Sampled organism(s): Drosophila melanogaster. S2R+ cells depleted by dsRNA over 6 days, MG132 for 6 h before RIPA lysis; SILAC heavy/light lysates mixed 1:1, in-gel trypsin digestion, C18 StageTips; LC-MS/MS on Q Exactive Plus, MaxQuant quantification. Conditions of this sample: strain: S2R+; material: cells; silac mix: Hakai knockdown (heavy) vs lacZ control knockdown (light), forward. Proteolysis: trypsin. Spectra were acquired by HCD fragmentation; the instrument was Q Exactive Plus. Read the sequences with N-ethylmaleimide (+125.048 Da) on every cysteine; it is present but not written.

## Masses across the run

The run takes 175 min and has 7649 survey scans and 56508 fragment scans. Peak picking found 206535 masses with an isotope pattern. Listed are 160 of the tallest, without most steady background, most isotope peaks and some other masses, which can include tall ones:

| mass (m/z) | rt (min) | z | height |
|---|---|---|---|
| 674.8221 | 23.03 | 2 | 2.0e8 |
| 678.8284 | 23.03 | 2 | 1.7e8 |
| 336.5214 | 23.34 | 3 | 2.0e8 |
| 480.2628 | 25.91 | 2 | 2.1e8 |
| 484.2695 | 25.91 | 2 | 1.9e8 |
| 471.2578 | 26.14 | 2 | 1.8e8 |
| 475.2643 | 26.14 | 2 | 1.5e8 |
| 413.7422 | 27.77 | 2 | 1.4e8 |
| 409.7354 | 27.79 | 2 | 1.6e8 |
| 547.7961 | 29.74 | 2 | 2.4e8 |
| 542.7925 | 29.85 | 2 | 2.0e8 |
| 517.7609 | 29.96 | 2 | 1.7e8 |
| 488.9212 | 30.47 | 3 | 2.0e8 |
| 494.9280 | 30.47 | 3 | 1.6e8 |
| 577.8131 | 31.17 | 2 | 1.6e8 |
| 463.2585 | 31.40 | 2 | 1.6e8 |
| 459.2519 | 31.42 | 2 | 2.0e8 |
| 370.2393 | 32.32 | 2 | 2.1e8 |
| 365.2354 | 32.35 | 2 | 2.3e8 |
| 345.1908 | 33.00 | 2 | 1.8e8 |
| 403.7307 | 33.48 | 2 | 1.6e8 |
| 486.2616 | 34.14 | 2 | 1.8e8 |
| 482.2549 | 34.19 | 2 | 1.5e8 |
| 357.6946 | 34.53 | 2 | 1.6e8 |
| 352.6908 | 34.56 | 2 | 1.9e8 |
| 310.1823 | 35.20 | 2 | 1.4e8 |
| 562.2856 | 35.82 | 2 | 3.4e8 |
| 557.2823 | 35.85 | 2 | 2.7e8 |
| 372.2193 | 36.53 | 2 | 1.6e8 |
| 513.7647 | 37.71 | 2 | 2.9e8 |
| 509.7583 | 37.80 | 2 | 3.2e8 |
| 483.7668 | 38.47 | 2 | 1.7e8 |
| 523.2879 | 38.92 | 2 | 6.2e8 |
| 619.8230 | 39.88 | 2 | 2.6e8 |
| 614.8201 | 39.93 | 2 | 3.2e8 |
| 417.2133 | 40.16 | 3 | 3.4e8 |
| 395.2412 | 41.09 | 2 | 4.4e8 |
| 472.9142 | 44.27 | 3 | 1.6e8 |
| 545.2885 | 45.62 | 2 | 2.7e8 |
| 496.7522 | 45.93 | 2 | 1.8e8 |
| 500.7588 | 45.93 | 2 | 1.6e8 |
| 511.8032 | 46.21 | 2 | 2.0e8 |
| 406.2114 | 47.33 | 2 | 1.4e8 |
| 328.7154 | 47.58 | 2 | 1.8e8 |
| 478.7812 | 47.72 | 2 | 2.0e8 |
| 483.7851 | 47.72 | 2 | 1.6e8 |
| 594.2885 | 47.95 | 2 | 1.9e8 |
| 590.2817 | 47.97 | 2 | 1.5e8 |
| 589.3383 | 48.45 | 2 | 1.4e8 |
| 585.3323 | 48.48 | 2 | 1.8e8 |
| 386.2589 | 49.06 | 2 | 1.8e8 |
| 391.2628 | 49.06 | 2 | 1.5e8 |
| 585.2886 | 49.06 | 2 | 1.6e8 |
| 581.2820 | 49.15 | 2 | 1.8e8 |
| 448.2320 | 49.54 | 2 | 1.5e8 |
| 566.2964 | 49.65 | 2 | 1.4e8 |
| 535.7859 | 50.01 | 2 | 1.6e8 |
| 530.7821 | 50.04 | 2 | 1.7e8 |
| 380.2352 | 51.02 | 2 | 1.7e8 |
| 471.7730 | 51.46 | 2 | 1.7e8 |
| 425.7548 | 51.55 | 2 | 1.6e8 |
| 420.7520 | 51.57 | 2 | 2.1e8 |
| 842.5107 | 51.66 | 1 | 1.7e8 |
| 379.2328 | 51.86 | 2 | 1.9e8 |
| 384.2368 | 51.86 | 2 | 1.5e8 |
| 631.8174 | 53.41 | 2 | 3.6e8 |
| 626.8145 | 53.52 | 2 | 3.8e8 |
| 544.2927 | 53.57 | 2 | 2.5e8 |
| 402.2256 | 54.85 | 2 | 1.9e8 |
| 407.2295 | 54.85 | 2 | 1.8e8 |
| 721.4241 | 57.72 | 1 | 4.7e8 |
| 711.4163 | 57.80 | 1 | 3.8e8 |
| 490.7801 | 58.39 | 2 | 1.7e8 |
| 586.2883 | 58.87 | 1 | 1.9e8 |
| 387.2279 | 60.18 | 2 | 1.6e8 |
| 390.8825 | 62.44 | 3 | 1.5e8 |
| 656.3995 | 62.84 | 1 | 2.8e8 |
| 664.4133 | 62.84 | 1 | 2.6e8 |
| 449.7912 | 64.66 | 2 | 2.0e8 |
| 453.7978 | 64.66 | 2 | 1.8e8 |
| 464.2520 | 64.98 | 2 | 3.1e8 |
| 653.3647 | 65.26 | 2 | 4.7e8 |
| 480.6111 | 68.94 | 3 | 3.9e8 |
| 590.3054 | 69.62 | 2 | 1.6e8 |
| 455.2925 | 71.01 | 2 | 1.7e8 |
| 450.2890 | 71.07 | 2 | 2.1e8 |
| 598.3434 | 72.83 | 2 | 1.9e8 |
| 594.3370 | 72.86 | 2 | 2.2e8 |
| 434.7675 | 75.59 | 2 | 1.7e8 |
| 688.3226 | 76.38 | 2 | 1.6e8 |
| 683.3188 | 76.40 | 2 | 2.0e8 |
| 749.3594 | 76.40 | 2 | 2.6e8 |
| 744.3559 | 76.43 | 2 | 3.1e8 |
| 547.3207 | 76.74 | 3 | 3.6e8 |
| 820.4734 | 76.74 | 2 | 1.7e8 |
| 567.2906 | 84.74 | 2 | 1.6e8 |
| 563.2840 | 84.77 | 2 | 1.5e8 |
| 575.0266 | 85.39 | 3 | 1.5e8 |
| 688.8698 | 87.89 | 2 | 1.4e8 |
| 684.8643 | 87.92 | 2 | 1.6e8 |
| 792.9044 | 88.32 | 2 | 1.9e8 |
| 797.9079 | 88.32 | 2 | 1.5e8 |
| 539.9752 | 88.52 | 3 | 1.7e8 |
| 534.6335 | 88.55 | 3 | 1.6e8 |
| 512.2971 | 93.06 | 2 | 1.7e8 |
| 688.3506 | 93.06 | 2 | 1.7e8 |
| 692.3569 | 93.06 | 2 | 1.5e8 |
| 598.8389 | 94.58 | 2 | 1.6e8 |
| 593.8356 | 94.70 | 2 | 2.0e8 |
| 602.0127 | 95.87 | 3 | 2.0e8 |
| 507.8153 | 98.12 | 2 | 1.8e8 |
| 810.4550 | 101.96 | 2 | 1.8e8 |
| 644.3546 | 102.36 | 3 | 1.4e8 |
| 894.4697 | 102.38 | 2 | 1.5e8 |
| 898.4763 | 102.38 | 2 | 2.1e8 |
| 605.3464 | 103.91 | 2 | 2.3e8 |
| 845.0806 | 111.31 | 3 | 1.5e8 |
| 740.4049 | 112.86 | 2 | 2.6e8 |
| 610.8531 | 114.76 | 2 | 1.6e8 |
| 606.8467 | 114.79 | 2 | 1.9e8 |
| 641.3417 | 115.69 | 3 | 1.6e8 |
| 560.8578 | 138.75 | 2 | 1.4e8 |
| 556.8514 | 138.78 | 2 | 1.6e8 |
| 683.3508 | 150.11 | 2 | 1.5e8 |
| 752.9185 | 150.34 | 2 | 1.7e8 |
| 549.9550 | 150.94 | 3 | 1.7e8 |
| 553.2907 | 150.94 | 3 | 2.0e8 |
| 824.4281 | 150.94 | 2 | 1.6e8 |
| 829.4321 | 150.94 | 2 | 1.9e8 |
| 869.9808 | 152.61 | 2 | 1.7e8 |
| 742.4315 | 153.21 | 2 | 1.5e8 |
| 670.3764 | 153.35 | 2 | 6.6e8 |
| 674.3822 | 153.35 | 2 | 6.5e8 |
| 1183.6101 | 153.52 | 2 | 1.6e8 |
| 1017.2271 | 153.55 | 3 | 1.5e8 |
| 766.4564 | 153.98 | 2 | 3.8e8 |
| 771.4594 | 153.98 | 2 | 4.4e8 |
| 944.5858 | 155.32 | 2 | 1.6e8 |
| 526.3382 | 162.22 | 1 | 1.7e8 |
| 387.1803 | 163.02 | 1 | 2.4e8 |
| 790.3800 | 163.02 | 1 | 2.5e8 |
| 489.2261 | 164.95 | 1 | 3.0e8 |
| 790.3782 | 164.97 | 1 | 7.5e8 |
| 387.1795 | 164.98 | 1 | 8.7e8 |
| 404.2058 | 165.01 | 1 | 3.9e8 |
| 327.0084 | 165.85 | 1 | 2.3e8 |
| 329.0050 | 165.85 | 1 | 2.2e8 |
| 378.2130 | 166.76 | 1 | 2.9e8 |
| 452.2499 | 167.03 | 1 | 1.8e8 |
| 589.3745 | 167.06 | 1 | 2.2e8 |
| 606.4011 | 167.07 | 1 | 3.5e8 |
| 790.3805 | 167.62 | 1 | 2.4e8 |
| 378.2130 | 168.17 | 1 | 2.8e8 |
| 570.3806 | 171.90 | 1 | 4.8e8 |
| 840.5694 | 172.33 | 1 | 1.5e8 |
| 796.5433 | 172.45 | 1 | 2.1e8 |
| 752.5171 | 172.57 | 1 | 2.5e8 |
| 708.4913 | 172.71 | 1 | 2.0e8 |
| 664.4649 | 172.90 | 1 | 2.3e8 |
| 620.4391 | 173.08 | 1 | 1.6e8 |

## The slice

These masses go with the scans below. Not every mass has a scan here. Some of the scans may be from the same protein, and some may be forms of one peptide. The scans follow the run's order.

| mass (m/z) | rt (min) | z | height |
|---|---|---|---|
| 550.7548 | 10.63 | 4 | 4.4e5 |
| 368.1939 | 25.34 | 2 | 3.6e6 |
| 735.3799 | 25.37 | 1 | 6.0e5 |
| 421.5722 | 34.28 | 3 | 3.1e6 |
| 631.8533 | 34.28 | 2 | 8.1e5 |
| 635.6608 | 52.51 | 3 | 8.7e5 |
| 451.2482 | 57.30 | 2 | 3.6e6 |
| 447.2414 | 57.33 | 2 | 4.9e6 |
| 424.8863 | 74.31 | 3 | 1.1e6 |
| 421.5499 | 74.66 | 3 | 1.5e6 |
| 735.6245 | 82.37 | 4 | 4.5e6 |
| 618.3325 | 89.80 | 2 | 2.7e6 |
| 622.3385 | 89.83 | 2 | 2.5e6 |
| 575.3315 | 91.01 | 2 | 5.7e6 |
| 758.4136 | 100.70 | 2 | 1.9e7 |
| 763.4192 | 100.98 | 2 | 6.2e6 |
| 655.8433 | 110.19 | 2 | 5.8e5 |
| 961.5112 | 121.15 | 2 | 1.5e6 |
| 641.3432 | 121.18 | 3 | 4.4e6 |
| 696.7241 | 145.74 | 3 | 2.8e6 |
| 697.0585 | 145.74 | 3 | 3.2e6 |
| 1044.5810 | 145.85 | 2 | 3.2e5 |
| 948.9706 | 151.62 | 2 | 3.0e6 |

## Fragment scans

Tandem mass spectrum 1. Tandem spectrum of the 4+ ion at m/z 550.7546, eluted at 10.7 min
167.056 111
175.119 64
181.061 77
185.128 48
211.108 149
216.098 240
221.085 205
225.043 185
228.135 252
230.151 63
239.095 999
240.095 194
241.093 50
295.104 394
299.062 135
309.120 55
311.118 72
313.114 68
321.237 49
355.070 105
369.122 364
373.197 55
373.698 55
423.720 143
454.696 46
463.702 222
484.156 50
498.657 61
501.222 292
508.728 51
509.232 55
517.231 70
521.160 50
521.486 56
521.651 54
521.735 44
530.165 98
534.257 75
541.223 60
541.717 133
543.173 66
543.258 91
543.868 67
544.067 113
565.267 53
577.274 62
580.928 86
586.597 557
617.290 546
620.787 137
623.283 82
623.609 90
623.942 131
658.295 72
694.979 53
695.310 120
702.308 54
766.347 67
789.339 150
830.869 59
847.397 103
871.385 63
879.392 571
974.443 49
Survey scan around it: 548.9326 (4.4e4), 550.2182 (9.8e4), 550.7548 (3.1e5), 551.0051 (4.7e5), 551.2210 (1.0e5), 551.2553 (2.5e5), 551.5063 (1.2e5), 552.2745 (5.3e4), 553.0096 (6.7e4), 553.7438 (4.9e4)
Likeliest peptide: VQSQPEEQHEEKQNGSM[Oxidation]AK, fairly high
Source protein: dihydropyrimidinase (CRMP, D3YE81)
Matched peaks:
ion	m/z
b2-NH3	211.108
b2	228.135
y15(3+)	586.597
y6	623.283
y17(3+)	658.295
y13(2+)	766.347
y14(2+)	830.869
y15-CH4SO(2+)	847.397
y15(2+)	879.392

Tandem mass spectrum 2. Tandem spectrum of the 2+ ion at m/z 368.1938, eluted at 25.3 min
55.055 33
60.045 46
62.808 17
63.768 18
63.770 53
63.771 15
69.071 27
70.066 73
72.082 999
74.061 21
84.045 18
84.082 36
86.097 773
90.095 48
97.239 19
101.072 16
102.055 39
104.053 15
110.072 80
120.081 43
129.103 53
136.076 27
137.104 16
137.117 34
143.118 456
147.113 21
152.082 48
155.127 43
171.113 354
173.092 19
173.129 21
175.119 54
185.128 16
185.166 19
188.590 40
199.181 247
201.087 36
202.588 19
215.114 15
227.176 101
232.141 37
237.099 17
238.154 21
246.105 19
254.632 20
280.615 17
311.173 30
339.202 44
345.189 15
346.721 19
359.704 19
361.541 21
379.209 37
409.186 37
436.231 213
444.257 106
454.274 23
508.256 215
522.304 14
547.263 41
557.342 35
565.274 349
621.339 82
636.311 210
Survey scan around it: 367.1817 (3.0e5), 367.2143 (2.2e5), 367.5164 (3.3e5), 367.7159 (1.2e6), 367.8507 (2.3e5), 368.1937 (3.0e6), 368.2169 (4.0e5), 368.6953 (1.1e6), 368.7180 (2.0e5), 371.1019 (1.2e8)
Likeliest peptide: VAEGFGR, high
Source protein: dihydropyrimidinase (CRMP, D3YE81)
Matched peaks:
ion	m/z
imm V	72.082
imm E-H2O	84.045
imm E	102.055
imm F	120.081
a2	143.118
b2	171.113
int(AE-CO)	173.092
y1	175.119
int(AE)	201.087
y2-NH3	215.114
y2	232.141
y3	379.209
y4	436.231
y5-H2O	547.263
y5	565.274
y6	636.311

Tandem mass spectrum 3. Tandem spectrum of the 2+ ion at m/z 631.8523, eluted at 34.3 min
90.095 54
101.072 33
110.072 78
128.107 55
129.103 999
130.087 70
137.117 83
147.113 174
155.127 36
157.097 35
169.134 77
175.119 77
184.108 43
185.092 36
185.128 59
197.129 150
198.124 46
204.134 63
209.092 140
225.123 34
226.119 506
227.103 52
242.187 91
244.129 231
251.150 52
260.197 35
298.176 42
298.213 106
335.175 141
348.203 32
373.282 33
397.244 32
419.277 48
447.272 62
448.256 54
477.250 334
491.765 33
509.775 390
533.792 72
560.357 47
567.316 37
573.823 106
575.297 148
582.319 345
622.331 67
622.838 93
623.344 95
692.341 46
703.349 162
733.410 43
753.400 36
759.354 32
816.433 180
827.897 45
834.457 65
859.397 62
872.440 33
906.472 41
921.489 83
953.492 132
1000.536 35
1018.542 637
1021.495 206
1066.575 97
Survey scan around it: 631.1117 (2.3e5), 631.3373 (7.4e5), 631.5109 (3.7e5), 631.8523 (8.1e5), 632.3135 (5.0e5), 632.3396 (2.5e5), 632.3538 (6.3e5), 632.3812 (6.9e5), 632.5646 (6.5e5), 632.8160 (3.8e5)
Likeliest peptide: VPIHLQSAQNR, high
Source protein: dihydropyrimidinase (CRMP, D3YE81)
Matched peaks:
ion	m/z
imm Q	101.072
imm H	110.072
a2	169.134
y1	175.119
b2	197.129
int(PIH)	348.203
a4	419.277
b4	447.272
y8(2+)	477.250
y9(2+)	533.792
b5	560.357
y10(2+)	582.319
precursor-NH3(2+)	623.344
y6	703.349
y7	816.433
y8	953.492
y9	1066.575
Likely also present: DKPSTASSDLIK, charge 2, m/z 631.34; its peaks: y1 147.113, b2 244.129, y2 260.197, y3 373.282, y7 733.410, y8 834.457, y9 921.489, y10 1018.542

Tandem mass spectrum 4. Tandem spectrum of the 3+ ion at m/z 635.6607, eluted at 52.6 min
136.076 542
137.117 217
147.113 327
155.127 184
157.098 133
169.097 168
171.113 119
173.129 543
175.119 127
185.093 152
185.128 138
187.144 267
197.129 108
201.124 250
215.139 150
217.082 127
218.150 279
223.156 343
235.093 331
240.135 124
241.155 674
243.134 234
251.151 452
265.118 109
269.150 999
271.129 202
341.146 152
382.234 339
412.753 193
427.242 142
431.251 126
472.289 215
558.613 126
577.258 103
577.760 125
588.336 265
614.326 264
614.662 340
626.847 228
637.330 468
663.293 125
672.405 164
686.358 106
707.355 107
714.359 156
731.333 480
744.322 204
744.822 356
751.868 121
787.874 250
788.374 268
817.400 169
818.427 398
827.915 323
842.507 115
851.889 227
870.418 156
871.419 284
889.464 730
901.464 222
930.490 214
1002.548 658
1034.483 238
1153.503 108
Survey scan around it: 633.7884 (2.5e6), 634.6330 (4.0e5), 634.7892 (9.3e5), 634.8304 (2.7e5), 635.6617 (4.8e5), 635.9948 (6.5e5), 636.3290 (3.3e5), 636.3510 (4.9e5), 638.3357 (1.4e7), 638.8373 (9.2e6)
Likeliest peptide: HLNGVAM[Oxidation]VHAENGDIIAK, fairly high
Source protein: dihydropyrimidinase (CRMP, D3YE81)
Matched peaks:
ion	m/z
y1	147.113
y2-NH3	201.124
y2	218.150
a2	223.156
b2	251.151
precursor-CH4SO(3+)	614.326
precursor-CH4SO(3+) isotope	614.662
b14(2+)	731.333
b15(2+)	787.874
b15(2+) isotope	788.374
y16(2+)	827.915
b17-NH3(2+)	871.419
y9	930.490

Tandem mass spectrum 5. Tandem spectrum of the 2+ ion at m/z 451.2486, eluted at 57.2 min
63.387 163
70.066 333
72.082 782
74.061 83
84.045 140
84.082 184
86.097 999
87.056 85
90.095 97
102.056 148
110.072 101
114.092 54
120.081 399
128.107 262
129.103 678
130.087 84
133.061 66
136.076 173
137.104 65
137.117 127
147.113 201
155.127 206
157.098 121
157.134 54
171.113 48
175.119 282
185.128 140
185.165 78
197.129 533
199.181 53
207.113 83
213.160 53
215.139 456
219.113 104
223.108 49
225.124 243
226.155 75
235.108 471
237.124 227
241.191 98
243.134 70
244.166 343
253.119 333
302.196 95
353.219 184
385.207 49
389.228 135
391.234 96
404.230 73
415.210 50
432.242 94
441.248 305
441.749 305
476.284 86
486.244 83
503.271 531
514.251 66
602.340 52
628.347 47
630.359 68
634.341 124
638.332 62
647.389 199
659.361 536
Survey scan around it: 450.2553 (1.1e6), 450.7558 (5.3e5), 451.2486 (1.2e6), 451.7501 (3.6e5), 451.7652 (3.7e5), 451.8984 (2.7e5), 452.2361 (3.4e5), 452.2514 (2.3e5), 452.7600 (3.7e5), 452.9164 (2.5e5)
Likeliest peptide: ELGVNSFK[Label:13C(6)15N(2)], high
Source protein: dihydropyrimidinase (CRMP, D3YE81)
Matched peaks:
ion	m/z
imm V	72.082
imm E-H2O	84.045
imm L/I	86.097
imm N	87.056
a1	102.056
imm F	120.081
y1-H2O	137.117
y1	155.127
a2	215.139
b2-H2O	225.124
b2	243.134
y2	302.196
y3	389.228
y4-NH3	486.244
y4	503.271
y5	602.340
y6	659.361

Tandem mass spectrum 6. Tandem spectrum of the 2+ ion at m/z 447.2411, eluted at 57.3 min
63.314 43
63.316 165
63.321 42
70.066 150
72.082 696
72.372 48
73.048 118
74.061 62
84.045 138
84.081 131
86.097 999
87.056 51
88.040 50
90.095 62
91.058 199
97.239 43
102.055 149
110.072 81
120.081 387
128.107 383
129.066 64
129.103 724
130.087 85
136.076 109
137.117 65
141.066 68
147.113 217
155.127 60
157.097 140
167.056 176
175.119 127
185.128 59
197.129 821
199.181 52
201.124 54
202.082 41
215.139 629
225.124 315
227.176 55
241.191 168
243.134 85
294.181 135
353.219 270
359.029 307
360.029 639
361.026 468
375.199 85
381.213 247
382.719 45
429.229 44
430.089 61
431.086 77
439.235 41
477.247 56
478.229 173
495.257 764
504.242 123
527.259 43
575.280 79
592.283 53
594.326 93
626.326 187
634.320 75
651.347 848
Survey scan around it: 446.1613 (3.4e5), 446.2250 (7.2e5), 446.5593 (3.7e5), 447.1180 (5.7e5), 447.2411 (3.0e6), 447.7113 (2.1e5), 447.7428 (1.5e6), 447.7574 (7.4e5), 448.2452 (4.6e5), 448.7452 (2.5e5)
Compared with scan 5, this peptide measures about 8.01 Da lighter. Recurring here: that scan's b2. Shifted by that mass: scan 5's y1 to 147.113, y2 to 294.181, y3 to 381.213, y4 to 495.257, y5 to 594.326.
Likeliest peptide: ELGVNSFK, high
Source protein: dihydropyrimidinase (CRMP, D3YE81)
Matched peaks:
ion	m/z
imm V	72.082
imm E-H2O	84.045
imm K-NH3	84.081
imm L/I	86.097
imm N	87.056
a1	102.055
imm F	120.081
y1-H2O	129.103
y1-NH3	130.087
y1	147.113
int(GV)	157.097
int(NS)	202.082
a2	215.139
b2-H2O	225.124
b2	243.134
y2	294.181
y3	381.213
y7(2+)	382.719
y4-H2O	477.247
y4-NH3	478.229
y4	495.257
y5	594.326
y6-NH3	634.320
y6	651.347

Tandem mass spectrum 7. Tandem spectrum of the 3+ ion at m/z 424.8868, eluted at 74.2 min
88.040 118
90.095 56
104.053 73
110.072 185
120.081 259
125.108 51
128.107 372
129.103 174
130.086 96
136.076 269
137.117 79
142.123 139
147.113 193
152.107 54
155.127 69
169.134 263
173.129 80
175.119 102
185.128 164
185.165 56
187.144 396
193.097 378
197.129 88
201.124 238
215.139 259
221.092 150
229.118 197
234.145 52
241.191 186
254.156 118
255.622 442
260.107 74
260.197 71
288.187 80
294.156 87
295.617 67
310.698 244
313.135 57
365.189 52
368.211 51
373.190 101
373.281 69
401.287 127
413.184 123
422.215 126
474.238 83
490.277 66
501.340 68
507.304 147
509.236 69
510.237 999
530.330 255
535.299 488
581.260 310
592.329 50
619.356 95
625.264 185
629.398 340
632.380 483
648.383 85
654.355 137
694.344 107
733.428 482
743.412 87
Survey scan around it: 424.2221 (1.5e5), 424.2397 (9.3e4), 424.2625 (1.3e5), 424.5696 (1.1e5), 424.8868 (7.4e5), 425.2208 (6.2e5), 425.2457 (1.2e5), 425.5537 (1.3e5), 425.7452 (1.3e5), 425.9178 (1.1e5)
Likeliest peptide: GVHAGLLDPCR[Label:13C(6)15N(4)], high
Source protein: dihydropyrimidinase (CRMP, D3YE81)
Matched peaks:
ion	m/z
imm D	88.040
imm H	110.072
a2	129.103
y1	185.128
y3(2+)	255.622
b3	294.156
y4(2+)	313.135
y2	413.184
b5	422.215
a6	507.304
y3	510.237
b6	535.299
y4	625.264
b7	648.383

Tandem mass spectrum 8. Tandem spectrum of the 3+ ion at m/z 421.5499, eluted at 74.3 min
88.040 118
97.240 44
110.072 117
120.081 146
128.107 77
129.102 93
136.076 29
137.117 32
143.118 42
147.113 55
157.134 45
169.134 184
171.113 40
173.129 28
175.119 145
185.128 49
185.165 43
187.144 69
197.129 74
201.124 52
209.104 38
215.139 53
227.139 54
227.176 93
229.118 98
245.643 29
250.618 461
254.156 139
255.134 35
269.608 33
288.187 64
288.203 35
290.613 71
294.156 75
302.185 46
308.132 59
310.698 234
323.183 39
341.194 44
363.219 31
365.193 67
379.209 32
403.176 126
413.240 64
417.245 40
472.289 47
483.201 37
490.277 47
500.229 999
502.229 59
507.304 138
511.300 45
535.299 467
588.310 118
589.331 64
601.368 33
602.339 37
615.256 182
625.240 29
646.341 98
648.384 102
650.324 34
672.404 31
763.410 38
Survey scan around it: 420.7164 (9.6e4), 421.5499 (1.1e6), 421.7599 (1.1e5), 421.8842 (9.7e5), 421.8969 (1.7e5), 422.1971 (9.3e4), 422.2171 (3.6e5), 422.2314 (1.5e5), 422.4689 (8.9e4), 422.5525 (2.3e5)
Compared with scan 7, the neutral mass is about 10.01 Da lighter. Shared peaks include scan 7's b3, b6 and b7. Shifted by that mass, divided by the ion's charge: that scan's y1 to 175.119, y2 to 403.176, y3 to 500.229, y3(2+) to 250.618, y4 to 615.256.
Likeliest peptide: GVHAGLLDPCR, high
Source protein: dihydropyrimidinase (CRMP, D3YE81)
Matched peaks:
ion	m/z
imm D	88.040
imm H	110.072
a2	129.102
int(GL-CO)	143.118
int(GL)	171.113
y1	175.119
int(LD-CO)	201.124
int(HA)	209.104
int(LL)	227.176
int(LD)	229.118
y3(2+)	250.618
b3	294.156
y4(2+)	308.132
b4	365.193
int(HAGL)	379.209
y2	403.176
y3-NH3	483.201
y3	500.229
a6	507.304
b6	535.299
y4	615.256
b7	648.384
b8	763.410

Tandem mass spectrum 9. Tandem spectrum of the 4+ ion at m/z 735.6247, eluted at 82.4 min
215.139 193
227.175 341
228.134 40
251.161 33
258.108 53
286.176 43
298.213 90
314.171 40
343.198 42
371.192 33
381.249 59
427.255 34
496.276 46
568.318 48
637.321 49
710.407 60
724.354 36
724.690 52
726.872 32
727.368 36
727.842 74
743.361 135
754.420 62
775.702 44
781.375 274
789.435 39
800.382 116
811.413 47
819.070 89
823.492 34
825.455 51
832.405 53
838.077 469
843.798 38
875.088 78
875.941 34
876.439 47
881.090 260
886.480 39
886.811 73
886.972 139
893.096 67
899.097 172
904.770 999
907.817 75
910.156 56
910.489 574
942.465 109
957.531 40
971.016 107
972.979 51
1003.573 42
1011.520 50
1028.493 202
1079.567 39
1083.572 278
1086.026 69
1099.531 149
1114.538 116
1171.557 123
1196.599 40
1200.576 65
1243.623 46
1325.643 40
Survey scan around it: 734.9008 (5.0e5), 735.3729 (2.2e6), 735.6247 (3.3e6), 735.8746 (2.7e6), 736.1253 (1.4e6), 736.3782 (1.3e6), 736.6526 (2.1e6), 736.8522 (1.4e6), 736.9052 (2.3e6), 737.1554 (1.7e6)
Likeliest peptide: LLAEGINGPEGHELSRPEEVEAEAVHR with an M+1 precursor, high
Source protein: dihydropyrimidinase (CRMP, D3YE81)
Matched peaks:
ion	m/z
b2	227.175
int(IN)	228.134
int(AEG)	258.108
b3	298.213
int(LAE)	314.171
int(LAEG)	371.192
b4	427.255
y19(3+)	724.354
y19(3+) isotope	724.690
y20(3+)	743.361
y21(3+)	781.375
y7	811.413
y22(3+)	819.070
y23(3+)	838.077
y15(2+)	875.941
b25(3+)	876.439
y24(3+)	881.090
y25(3+)	904.770
y26(3+)	942.465
y17(2+)	972.979
y18-H2O(2+)	1028.493
y19(2+)	1086.026
y20(2+)	1114.538
y21(2+)	1171.557

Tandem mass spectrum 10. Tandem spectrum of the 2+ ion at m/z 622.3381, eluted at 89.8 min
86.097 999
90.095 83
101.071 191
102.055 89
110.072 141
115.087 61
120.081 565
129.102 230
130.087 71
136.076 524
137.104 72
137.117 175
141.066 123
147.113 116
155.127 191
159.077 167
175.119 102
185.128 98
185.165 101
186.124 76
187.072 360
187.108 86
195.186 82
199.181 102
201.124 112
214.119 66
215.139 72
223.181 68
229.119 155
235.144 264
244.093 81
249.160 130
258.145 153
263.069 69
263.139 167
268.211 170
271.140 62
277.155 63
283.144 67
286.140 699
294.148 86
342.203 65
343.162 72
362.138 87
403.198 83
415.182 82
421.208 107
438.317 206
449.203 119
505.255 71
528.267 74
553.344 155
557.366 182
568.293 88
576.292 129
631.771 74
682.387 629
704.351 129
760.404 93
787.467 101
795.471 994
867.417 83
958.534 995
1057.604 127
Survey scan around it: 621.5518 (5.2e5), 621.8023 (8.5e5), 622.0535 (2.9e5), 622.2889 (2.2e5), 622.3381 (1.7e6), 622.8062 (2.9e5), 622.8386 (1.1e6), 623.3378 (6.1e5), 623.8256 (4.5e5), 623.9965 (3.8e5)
Likeliest peptide: ADVYIEDGIIK[Label:13C(6)15N(2)], high
Source protein: dihydropyrimidinase (CRMP, D3YE81)
Matched peaks:
ion	m/z
imm L/I	86.097
imm E	102.055
imm Y	136.076
y1-H2O	137.117
y1	155.127
a2	159.077
b2	187.072
int(VY-CO)	235.144
int(YI-CO)	249.160
a3	258.145
int(VY)	263.139
y2	268.211
int(YI)	277.155
b3	286.140
int(IEDG)	415.182
a4	421.208
y4	438.317
b4	449.203
y5	553.344
y6	682.387
y7	795.471
y8	958.534
y9	1057.604

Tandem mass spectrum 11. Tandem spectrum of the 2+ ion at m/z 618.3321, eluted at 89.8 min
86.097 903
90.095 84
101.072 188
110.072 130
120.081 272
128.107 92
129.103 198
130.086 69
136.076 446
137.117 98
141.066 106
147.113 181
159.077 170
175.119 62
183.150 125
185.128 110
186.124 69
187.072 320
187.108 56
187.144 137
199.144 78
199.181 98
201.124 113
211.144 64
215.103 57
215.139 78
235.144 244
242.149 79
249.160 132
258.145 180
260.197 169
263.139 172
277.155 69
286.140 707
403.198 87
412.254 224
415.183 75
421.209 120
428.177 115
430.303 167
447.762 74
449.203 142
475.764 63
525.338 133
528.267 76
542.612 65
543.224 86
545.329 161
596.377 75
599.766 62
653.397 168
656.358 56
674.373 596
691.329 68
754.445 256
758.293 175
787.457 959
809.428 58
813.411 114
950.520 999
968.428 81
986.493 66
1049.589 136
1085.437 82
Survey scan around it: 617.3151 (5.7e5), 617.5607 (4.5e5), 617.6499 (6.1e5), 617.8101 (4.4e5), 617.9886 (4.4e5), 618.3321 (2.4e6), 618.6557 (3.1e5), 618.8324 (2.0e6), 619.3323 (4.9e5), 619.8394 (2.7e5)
Compared with scan 10, the neutral mass is about 8.01 Da lighter. Recurring here: that scan's b2, b3 and b4. Moved by the same mass: that scan's y1 to 147.113, y2 to 260.197, y4 to 430.303, y5 to 545.329, y6 to 674.373.
Likeliest peptide: ADVYIEDGIIK, high
Source protein: dihydropyrimidinase (CRMP, D3YE81)
Matched peaks:
ion	m/z
imm L/I	86.097
y1-H2O	129.103
y1-NH3	130.086
imm Y	136.076
y1	147.113
a2	159.077
b2	187.072
int(DV-CO)	187.108
int(DV)	215.103
int(VY-CO)	235.144
int(YI-CO)	249.160
a3	258.145
y2	260.197
int(VY)	263.139
int(YI)	277.155
b3	286.140
int(IEDG)	415.183
a4	421.209
y4	430.303
b4	449.203
y8(2+)	475.764
y5	545.329
y6-H2O	656.358
y6	674.373
b6	691.329
y7	787.457
y8	950.520
y9	1049.589

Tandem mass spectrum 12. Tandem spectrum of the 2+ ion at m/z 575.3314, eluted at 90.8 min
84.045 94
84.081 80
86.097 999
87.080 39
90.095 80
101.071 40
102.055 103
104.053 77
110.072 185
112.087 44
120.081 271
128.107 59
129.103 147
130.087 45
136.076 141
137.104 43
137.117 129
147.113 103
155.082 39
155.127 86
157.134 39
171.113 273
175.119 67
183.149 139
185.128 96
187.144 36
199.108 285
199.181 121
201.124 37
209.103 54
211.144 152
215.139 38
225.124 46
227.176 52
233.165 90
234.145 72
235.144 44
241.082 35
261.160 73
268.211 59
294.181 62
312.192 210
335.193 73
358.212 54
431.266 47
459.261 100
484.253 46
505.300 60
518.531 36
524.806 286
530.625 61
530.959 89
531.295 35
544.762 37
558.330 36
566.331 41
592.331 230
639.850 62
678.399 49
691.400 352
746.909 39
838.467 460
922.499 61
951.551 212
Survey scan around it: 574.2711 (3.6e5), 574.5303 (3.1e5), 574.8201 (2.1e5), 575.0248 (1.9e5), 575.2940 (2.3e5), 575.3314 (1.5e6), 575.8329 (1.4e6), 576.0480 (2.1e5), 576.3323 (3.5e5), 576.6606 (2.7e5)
Likeliest peptide: TPLFVSGLTSK, high
Source protein: dihydropyrimidinase (CRMP, D3YE81)
Matched peaks:
ion	m/z
imm K-NH3	84.081
imm L/I	86.097
imm F	120.081
y1-H2O	129.103
y1-NH3	130.087
y1	147.113
a2	171.113
int(PL-CO)	183.149
int(LT-CO)	187.144
b2	199.108
int(PL)	211.144
int(LT)	215.139
int(LF-CO)	233.165
y2	234.145
int(LF)	261.160
b3-H2O	294.181
b3	312.192
y3	335.193
int(PLF)	358.212
a4	431.266
b4	459.261
y5	505.300
y10(2+)	524.806
b5	558.330
y6	592.331
y7	691.400
y8	838.467
y9	951.551

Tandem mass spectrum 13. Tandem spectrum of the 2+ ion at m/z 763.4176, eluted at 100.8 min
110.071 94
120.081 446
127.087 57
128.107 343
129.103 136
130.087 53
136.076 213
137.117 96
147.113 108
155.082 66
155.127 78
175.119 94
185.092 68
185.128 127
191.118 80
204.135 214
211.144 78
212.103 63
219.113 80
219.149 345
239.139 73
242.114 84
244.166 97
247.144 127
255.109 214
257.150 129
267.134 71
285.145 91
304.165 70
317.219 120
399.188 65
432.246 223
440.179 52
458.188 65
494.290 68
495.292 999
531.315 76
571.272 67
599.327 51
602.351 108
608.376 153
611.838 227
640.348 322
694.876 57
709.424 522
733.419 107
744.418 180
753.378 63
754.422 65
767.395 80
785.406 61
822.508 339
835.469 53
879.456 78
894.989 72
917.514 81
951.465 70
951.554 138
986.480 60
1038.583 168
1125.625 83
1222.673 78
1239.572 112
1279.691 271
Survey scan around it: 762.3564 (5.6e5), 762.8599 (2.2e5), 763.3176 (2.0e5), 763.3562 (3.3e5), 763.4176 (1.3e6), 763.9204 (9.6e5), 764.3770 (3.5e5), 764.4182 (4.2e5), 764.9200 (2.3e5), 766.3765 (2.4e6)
Likeliest peptide: FVGPSSEITIPGGVR[Label:13C(6)15N(4)], high
Source protein: dihydropyrimidinase (CRMP, D3YE81)
Matched peaks:
ion	m/z
imm F	120.081
int(GP-CO)	127.087
int(GP)	155.082
int(PS)	185.092
y1	185.128
int(IP)	211.144
int(PGG)	212.103
a2	219.149
int(GPS)	242.114
b2	247.144
b3	304.165
y5	495.292
y6	608.376
y12(2+)	611.838
y13(2+)	640.348
y7	709.424
y8	822.508
y9	951.554
y10	1038.583
y11	1125.625
y12	1222.673
y13	1279.691

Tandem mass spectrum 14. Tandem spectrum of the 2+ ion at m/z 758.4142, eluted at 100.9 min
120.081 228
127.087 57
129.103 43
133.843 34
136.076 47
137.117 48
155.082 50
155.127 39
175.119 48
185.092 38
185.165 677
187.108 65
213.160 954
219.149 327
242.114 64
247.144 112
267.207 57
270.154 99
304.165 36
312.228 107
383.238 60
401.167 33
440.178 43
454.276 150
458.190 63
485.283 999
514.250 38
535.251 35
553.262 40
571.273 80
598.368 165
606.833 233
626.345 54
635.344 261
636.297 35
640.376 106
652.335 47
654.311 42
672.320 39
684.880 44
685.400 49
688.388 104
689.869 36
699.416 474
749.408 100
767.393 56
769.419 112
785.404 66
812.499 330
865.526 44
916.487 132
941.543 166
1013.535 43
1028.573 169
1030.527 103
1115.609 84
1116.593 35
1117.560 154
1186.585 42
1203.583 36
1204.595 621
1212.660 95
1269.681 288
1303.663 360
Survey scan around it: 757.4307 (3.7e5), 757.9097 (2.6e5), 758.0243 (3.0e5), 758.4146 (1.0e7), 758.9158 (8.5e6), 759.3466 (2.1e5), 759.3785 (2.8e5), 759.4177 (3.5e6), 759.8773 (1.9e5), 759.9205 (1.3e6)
Against scan 13, this peptide measures about 10.01 Da lighter. Recurring here: scan 13's b2 and b3. Moved by the same mass: scan 13's y1 to 175.119, y5 to 485.283, y6 to 598.368, y7 to 699.416, y8 to 812.499.
Likeliest peptide: FVGPSSEITIPGGVR, high
Source protein: dihydropyrimidinase (CRMP, D3YE81)
Matched peaks:
ion	m/z
imm F	120.081
int(GP-CO)	127.087
int(GP)	155.082
y1	175.119
int(PS)	185.092
a2	219.149
int(GPS)	242.114
b2	247.144
b3	304.165
int(PSSE)	401.167
y5	485.283
int(PSSEI)	514.250
y6	598.368
y12(2+)	606.833
y13-H2O(2+)	626.345
y13(2+)	635.344
y14(2+)	684.880
y7	699.416
precursor-H2O(2+)	749.408
y8	812.499
y9	941.543
b10-H2O	1013.535
y10	1028.573
y11	1115.609
y12	1212.660
y13	1269.681

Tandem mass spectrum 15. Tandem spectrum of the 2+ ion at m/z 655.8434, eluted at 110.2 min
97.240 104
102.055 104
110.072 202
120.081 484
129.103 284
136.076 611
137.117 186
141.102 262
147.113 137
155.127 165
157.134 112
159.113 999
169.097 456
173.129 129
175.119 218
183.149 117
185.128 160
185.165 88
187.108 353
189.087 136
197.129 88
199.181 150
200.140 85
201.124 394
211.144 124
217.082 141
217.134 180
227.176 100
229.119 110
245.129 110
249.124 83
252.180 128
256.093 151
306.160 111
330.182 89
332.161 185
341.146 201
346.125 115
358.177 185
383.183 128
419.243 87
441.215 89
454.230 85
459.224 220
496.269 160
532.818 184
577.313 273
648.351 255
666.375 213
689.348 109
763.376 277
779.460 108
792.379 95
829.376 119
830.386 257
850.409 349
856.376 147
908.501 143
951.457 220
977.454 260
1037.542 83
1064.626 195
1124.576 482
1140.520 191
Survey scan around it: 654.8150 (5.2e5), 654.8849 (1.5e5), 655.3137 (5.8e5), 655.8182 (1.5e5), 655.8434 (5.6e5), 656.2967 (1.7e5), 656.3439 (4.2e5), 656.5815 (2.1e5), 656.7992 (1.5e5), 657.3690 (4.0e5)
Likeliest peptide: SVSEEIGILCK[Label:13C(6)15N(2)], high
Source protein: dihydropyrimidinase (CRMP, D3YE81)
Matched peaks:
ion	m/z
imm E	102.055
y1-H2O	137.117
y1	155.127
a2	159.113
b2-H2O	169.097
b2	187.108
int(SEE)	346.125
y2	383.183
y3	496.269
y5	666.375
y6	779.460
y7	908.501
y8	1037.542
y9	1124.576

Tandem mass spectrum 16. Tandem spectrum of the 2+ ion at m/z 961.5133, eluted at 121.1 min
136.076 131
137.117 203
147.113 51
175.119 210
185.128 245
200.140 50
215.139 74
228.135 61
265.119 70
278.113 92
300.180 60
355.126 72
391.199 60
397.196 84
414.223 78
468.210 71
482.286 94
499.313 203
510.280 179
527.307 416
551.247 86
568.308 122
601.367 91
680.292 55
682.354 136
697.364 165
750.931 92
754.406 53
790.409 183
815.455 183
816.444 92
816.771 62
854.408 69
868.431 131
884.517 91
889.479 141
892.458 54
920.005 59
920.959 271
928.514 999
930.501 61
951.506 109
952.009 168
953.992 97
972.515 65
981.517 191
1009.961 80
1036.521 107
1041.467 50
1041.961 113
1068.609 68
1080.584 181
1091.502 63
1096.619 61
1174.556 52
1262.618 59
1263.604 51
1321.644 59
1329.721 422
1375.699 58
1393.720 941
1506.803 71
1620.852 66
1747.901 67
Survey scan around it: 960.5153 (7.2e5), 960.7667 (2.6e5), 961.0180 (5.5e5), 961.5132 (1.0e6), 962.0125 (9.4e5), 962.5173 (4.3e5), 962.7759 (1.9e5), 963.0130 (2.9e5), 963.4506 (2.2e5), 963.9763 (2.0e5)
Likeliest peptide: IAVGSDADIVIWNPNATR[Label:13C(6)15N(4)], fairly high
Source protein: dihydropyrimidinase (CRMP, D3YE81)
Matched peaks:
ion	m/z
b2	185.128
y5	568.308
y6	682.354
y7	868.431
y8	981.517
y9	1080.584

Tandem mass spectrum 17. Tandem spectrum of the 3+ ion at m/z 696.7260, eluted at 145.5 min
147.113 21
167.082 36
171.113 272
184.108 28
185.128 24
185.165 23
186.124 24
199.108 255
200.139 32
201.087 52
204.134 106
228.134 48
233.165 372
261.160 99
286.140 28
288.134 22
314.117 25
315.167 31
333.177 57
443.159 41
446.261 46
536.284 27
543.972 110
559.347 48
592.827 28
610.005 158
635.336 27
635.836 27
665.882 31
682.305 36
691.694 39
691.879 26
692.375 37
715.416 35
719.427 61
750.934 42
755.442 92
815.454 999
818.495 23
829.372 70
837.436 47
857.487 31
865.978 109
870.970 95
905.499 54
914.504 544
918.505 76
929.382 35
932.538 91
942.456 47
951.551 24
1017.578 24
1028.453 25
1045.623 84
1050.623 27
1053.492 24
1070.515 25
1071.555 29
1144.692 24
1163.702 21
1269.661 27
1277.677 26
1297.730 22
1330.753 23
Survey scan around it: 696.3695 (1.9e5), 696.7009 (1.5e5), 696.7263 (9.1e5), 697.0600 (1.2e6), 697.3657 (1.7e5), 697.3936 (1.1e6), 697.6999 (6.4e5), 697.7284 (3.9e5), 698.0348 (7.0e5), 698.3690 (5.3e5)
Likeliest peptide: FIPTPVRPPFVYDIIEGK, high
Source protein: dihydropyrimidinase (CRMP, D3YE81)
Matched peaks:
ion	m/z
y1	147.113
int(PT-CO)	171.113
y2-H2O	186.124
int(PT)	199.108
y2	204.134
a2	233.165
b2	261.160
y3-H2O	315.167
y3	333.177
y4	446.261
y5	559.347
y16(3+)	610.005
y14(2+)	815.454
y7	837.436
y15(2+)	865.978
y16-H2O(2+)	905.499
y16(2+)	914.504
y11	1277.677

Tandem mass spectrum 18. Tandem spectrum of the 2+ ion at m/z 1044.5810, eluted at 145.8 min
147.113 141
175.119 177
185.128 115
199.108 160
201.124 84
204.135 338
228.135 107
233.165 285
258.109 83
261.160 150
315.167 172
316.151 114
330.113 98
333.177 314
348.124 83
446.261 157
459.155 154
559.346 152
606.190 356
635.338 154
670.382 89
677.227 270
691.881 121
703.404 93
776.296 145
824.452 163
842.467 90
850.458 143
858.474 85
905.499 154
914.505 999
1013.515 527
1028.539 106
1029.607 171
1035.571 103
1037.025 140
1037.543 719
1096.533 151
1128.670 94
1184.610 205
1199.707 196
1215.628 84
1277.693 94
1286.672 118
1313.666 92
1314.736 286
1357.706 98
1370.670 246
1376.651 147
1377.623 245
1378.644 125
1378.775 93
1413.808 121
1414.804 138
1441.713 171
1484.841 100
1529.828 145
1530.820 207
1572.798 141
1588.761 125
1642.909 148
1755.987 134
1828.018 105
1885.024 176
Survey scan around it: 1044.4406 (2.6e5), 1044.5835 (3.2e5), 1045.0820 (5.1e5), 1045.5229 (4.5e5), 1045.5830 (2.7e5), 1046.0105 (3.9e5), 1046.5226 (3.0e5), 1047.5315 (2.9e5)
Same neutral mass as scan 17, at another charge and at about the same time. Recurring here: scan 17's b2, y1, y2, y3, y4, y5, y11 and y16(2+).
Likeliest peptide: FIPTPVRPPFVYDIIEGK, fairly high
Source protein: dihydropyrimidinase (CRMP, D3YE81)
Matched peaks:
ion	m/z
y1	147.113
y2	204.135
a2	233.165
b2	261.160
y3-H2O	315.167
y3-NH3	316.151
y3	333.177
y4	446.261
y5	559.346
y16-H2O(2+)	905.499
y16(2+)	914.505
precursor-H2O(2+)	1035.571
y11	1277.693
b12	1414.804
b13	1529.828
b13 isotope	1530.820
b14	1642.909
b15	1755.987
y16	1828.018
b16	1885.024

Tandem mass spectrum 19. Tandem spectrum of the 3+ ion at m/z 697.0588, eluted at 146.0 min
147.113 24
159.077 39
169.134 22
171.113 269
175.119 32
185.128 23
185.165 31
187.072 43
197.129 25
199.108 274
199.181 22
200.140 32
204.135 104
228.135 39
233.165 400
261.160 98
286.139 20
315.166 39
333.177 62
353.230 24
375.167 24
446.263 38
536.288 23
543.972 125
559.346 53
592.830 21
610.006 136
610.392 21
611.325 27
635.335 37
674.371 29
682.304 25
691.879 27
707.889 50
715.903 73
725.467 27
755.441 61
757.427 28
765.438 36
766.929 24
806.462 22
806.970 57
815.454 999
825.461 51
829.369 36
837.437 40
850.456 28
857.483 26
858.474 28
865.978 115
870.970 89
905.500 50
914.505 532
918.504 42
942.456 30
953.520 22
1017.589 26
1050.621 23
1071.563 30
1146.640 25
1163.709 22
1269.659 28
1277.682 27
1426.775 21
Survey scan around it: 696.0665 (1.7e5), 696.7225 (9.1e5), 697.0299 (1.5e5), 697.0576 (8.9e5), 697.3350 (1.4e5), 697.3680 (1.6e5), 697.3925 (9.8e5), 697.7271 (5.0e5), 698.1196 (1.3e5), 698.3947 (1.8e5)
Likeliest peptide: FIPTPVRPPFVYDIIEGK with an M+1 precursor, high
Source protein: dihydropyrimidinase (CRMP, D3YE81)
Matched peaks:
ion	m/z
y1	147.113
int(EG-CO)	159.077
int(PV-CO)	169.134
int(PT-CO)	171.113
int(EG)	187.072
int(PV)	197.129
int(PT)	199.108
y2	204.135
a2	233.165
b2	261.160
y3-H2O	315.166
y3	333.177
int(PVR)	353.230
y4	446.263
y5	559.346
y16(3+)	610.006
y6	674.371
y13(2+)	766.929
y14(2+)	815.454
y7	837.437
y15(2+)	865.978
y16-H2O(2+)	905.500
y16(2+)	914.505
y11	1277.682

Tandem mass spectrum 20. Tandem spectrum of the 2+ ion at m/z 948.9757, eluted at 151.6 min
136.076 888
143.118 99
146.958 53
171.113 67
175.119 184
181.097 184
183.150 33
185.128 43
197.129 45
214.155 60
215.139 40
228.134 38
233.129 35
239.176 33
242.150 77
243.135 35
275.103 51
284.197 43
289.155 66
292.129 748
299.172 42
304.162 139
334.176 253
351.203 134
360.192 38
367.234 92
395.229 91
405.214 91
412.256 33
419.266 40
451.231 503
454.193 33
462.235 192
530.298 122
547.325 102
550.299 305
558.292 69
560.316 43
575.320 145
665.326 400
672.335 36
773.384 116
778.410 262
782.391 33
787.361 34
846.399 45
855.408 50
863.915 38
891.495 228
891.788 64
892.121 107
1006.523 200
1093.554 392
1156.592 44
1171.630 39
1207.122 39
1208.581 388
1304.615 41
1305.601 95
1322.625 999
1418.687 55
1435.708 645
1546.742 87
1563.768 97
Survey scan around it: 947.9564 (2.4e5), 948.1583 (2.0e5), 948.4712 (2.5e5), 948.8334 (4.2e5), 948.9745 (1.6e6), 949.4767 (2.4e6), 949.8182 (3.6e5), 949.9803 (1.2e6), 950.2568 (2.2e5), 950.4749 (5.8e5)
Likeliest peptide: GLYQLNDSDLLDVFER, high
Source protein: dihydropyrimidinase (CRMP, D3YE81)
Matched peaks:
ion	m/z
imm Y	136.076
a2	143.118
b2	171.113
y1	175.119
int(QL-CO)	214.155
int(LN)	228.134
int(QL)	242.150
int(YQ)	292.129
y2	304.162
b3	334.176
int(LYQ)	405.214
y3	451.231
b4	462.235
a5	547.325
y4	550.299
b5-NH3	558.292
b5	575.320
y5	665.326
b6-NH3	672.335
y13-H2O(2+)	773.384
y6	778.410
y13(2+)	782.391
b7-NH3	787.361
y14-NH3(2+)	855.408
y14(2+)	863.915
y7	891.495
y8	1006.523
y9	1093.554
y10	1208.581
y11-H2O	1304.615
y11-NH3	1305.601
y11	1322.625
y12-NH3	1418.687
y12	1435.708
y13-NH3	1546.742
y13	1563.768

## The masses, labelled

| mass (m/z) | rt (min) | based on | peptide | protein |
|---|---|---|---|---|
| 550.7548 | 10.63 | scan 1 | VQSQPEEQHEEKQNGSM[Oxidation]AK | CRMP |
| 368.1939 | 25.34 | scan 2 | VAEGFGR | CRMP |
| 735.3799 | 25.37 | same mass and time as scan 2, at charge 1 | VAEGFGR | CRMP |
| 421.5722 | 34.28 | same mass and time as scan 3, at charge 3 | VPIHLQSAQNR | CRMP |
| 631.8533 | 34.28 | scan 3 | VPIHLQSAQNR | CRMP |
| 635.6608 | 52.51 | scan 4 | HLNGVAM[Oxidation]VHAENGDIIAK | CRMP |
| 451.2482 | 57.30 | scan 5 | ELGVNSFK[Label:13C(6)15N(2)] | CRMP |
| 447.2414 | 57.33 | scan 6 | ELGVNSFK | CRMP |
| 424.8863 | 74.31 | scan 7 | GVHAGLLDPCR[Label:13C(6)15N(4)] | CRMP |
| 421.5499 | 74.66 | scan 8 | GVHAGLLDPCR | CRMP |
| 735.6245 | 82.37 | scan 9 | LLAEGINGPEGHELSRPEEVEAEAVHR with an M+1 precursor | CRMP |
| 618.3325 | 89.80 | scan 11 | ADVYIEDGIIK | CRMP |
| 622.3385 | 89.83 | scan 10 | ADVYIEDGIIK[Label:13C(6)15N(2)] | CRMP |
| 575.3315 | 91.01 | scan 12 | TPLFVSGLTSK | CRMP |
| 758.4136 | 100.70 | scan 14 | FVGPSSEITIPGGVR | CRMP |
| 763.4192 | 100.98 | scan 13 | FVGPSSEITIPGGVR[Label:13C(6)15N(4)] | CRMP |
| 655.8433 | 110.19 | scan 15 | SVSEEIGILCK[Label:13C(6)15N(2)] | CRMP |
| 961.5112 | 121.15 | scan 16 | IAVGSDADIVIWNPNATR[Label:13C(6)15N(4)] | CRMP |
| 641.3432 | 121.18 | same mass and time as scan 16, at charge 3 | IAVGSDADIVIWNPNATR[Label:13C(6)15N(4)] | CRMP |
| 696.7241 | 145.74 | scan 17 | FIPTPVRPPFVYDIIEGK | CRMP |
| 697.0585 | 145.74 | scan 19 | FIPTPVRPPFVYDIIEGK with an M+1 precursor | CRMP |
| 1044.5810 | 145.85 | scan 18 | FIPTPVRPPFVYDIIEGK | CRMP |
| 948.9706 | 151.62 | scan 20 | GLYQLNDSDLLDVFER | CRMP |

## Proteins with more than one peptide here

- Scans 1, 2, 3, 4, 5, 6, 7, 8, 9, 10, 11, 12, 13, 14, 15, 16, 17, 18, 19 and 20: 14 peptides of dihydropyrimidinase (CRMP, D3YE81). These scans cover residues 11-21, 38-63, 154-172, 179-194, 197-214, 219-245, 255-265, 373-383, 405-422 and 465-508 of its 589 residues.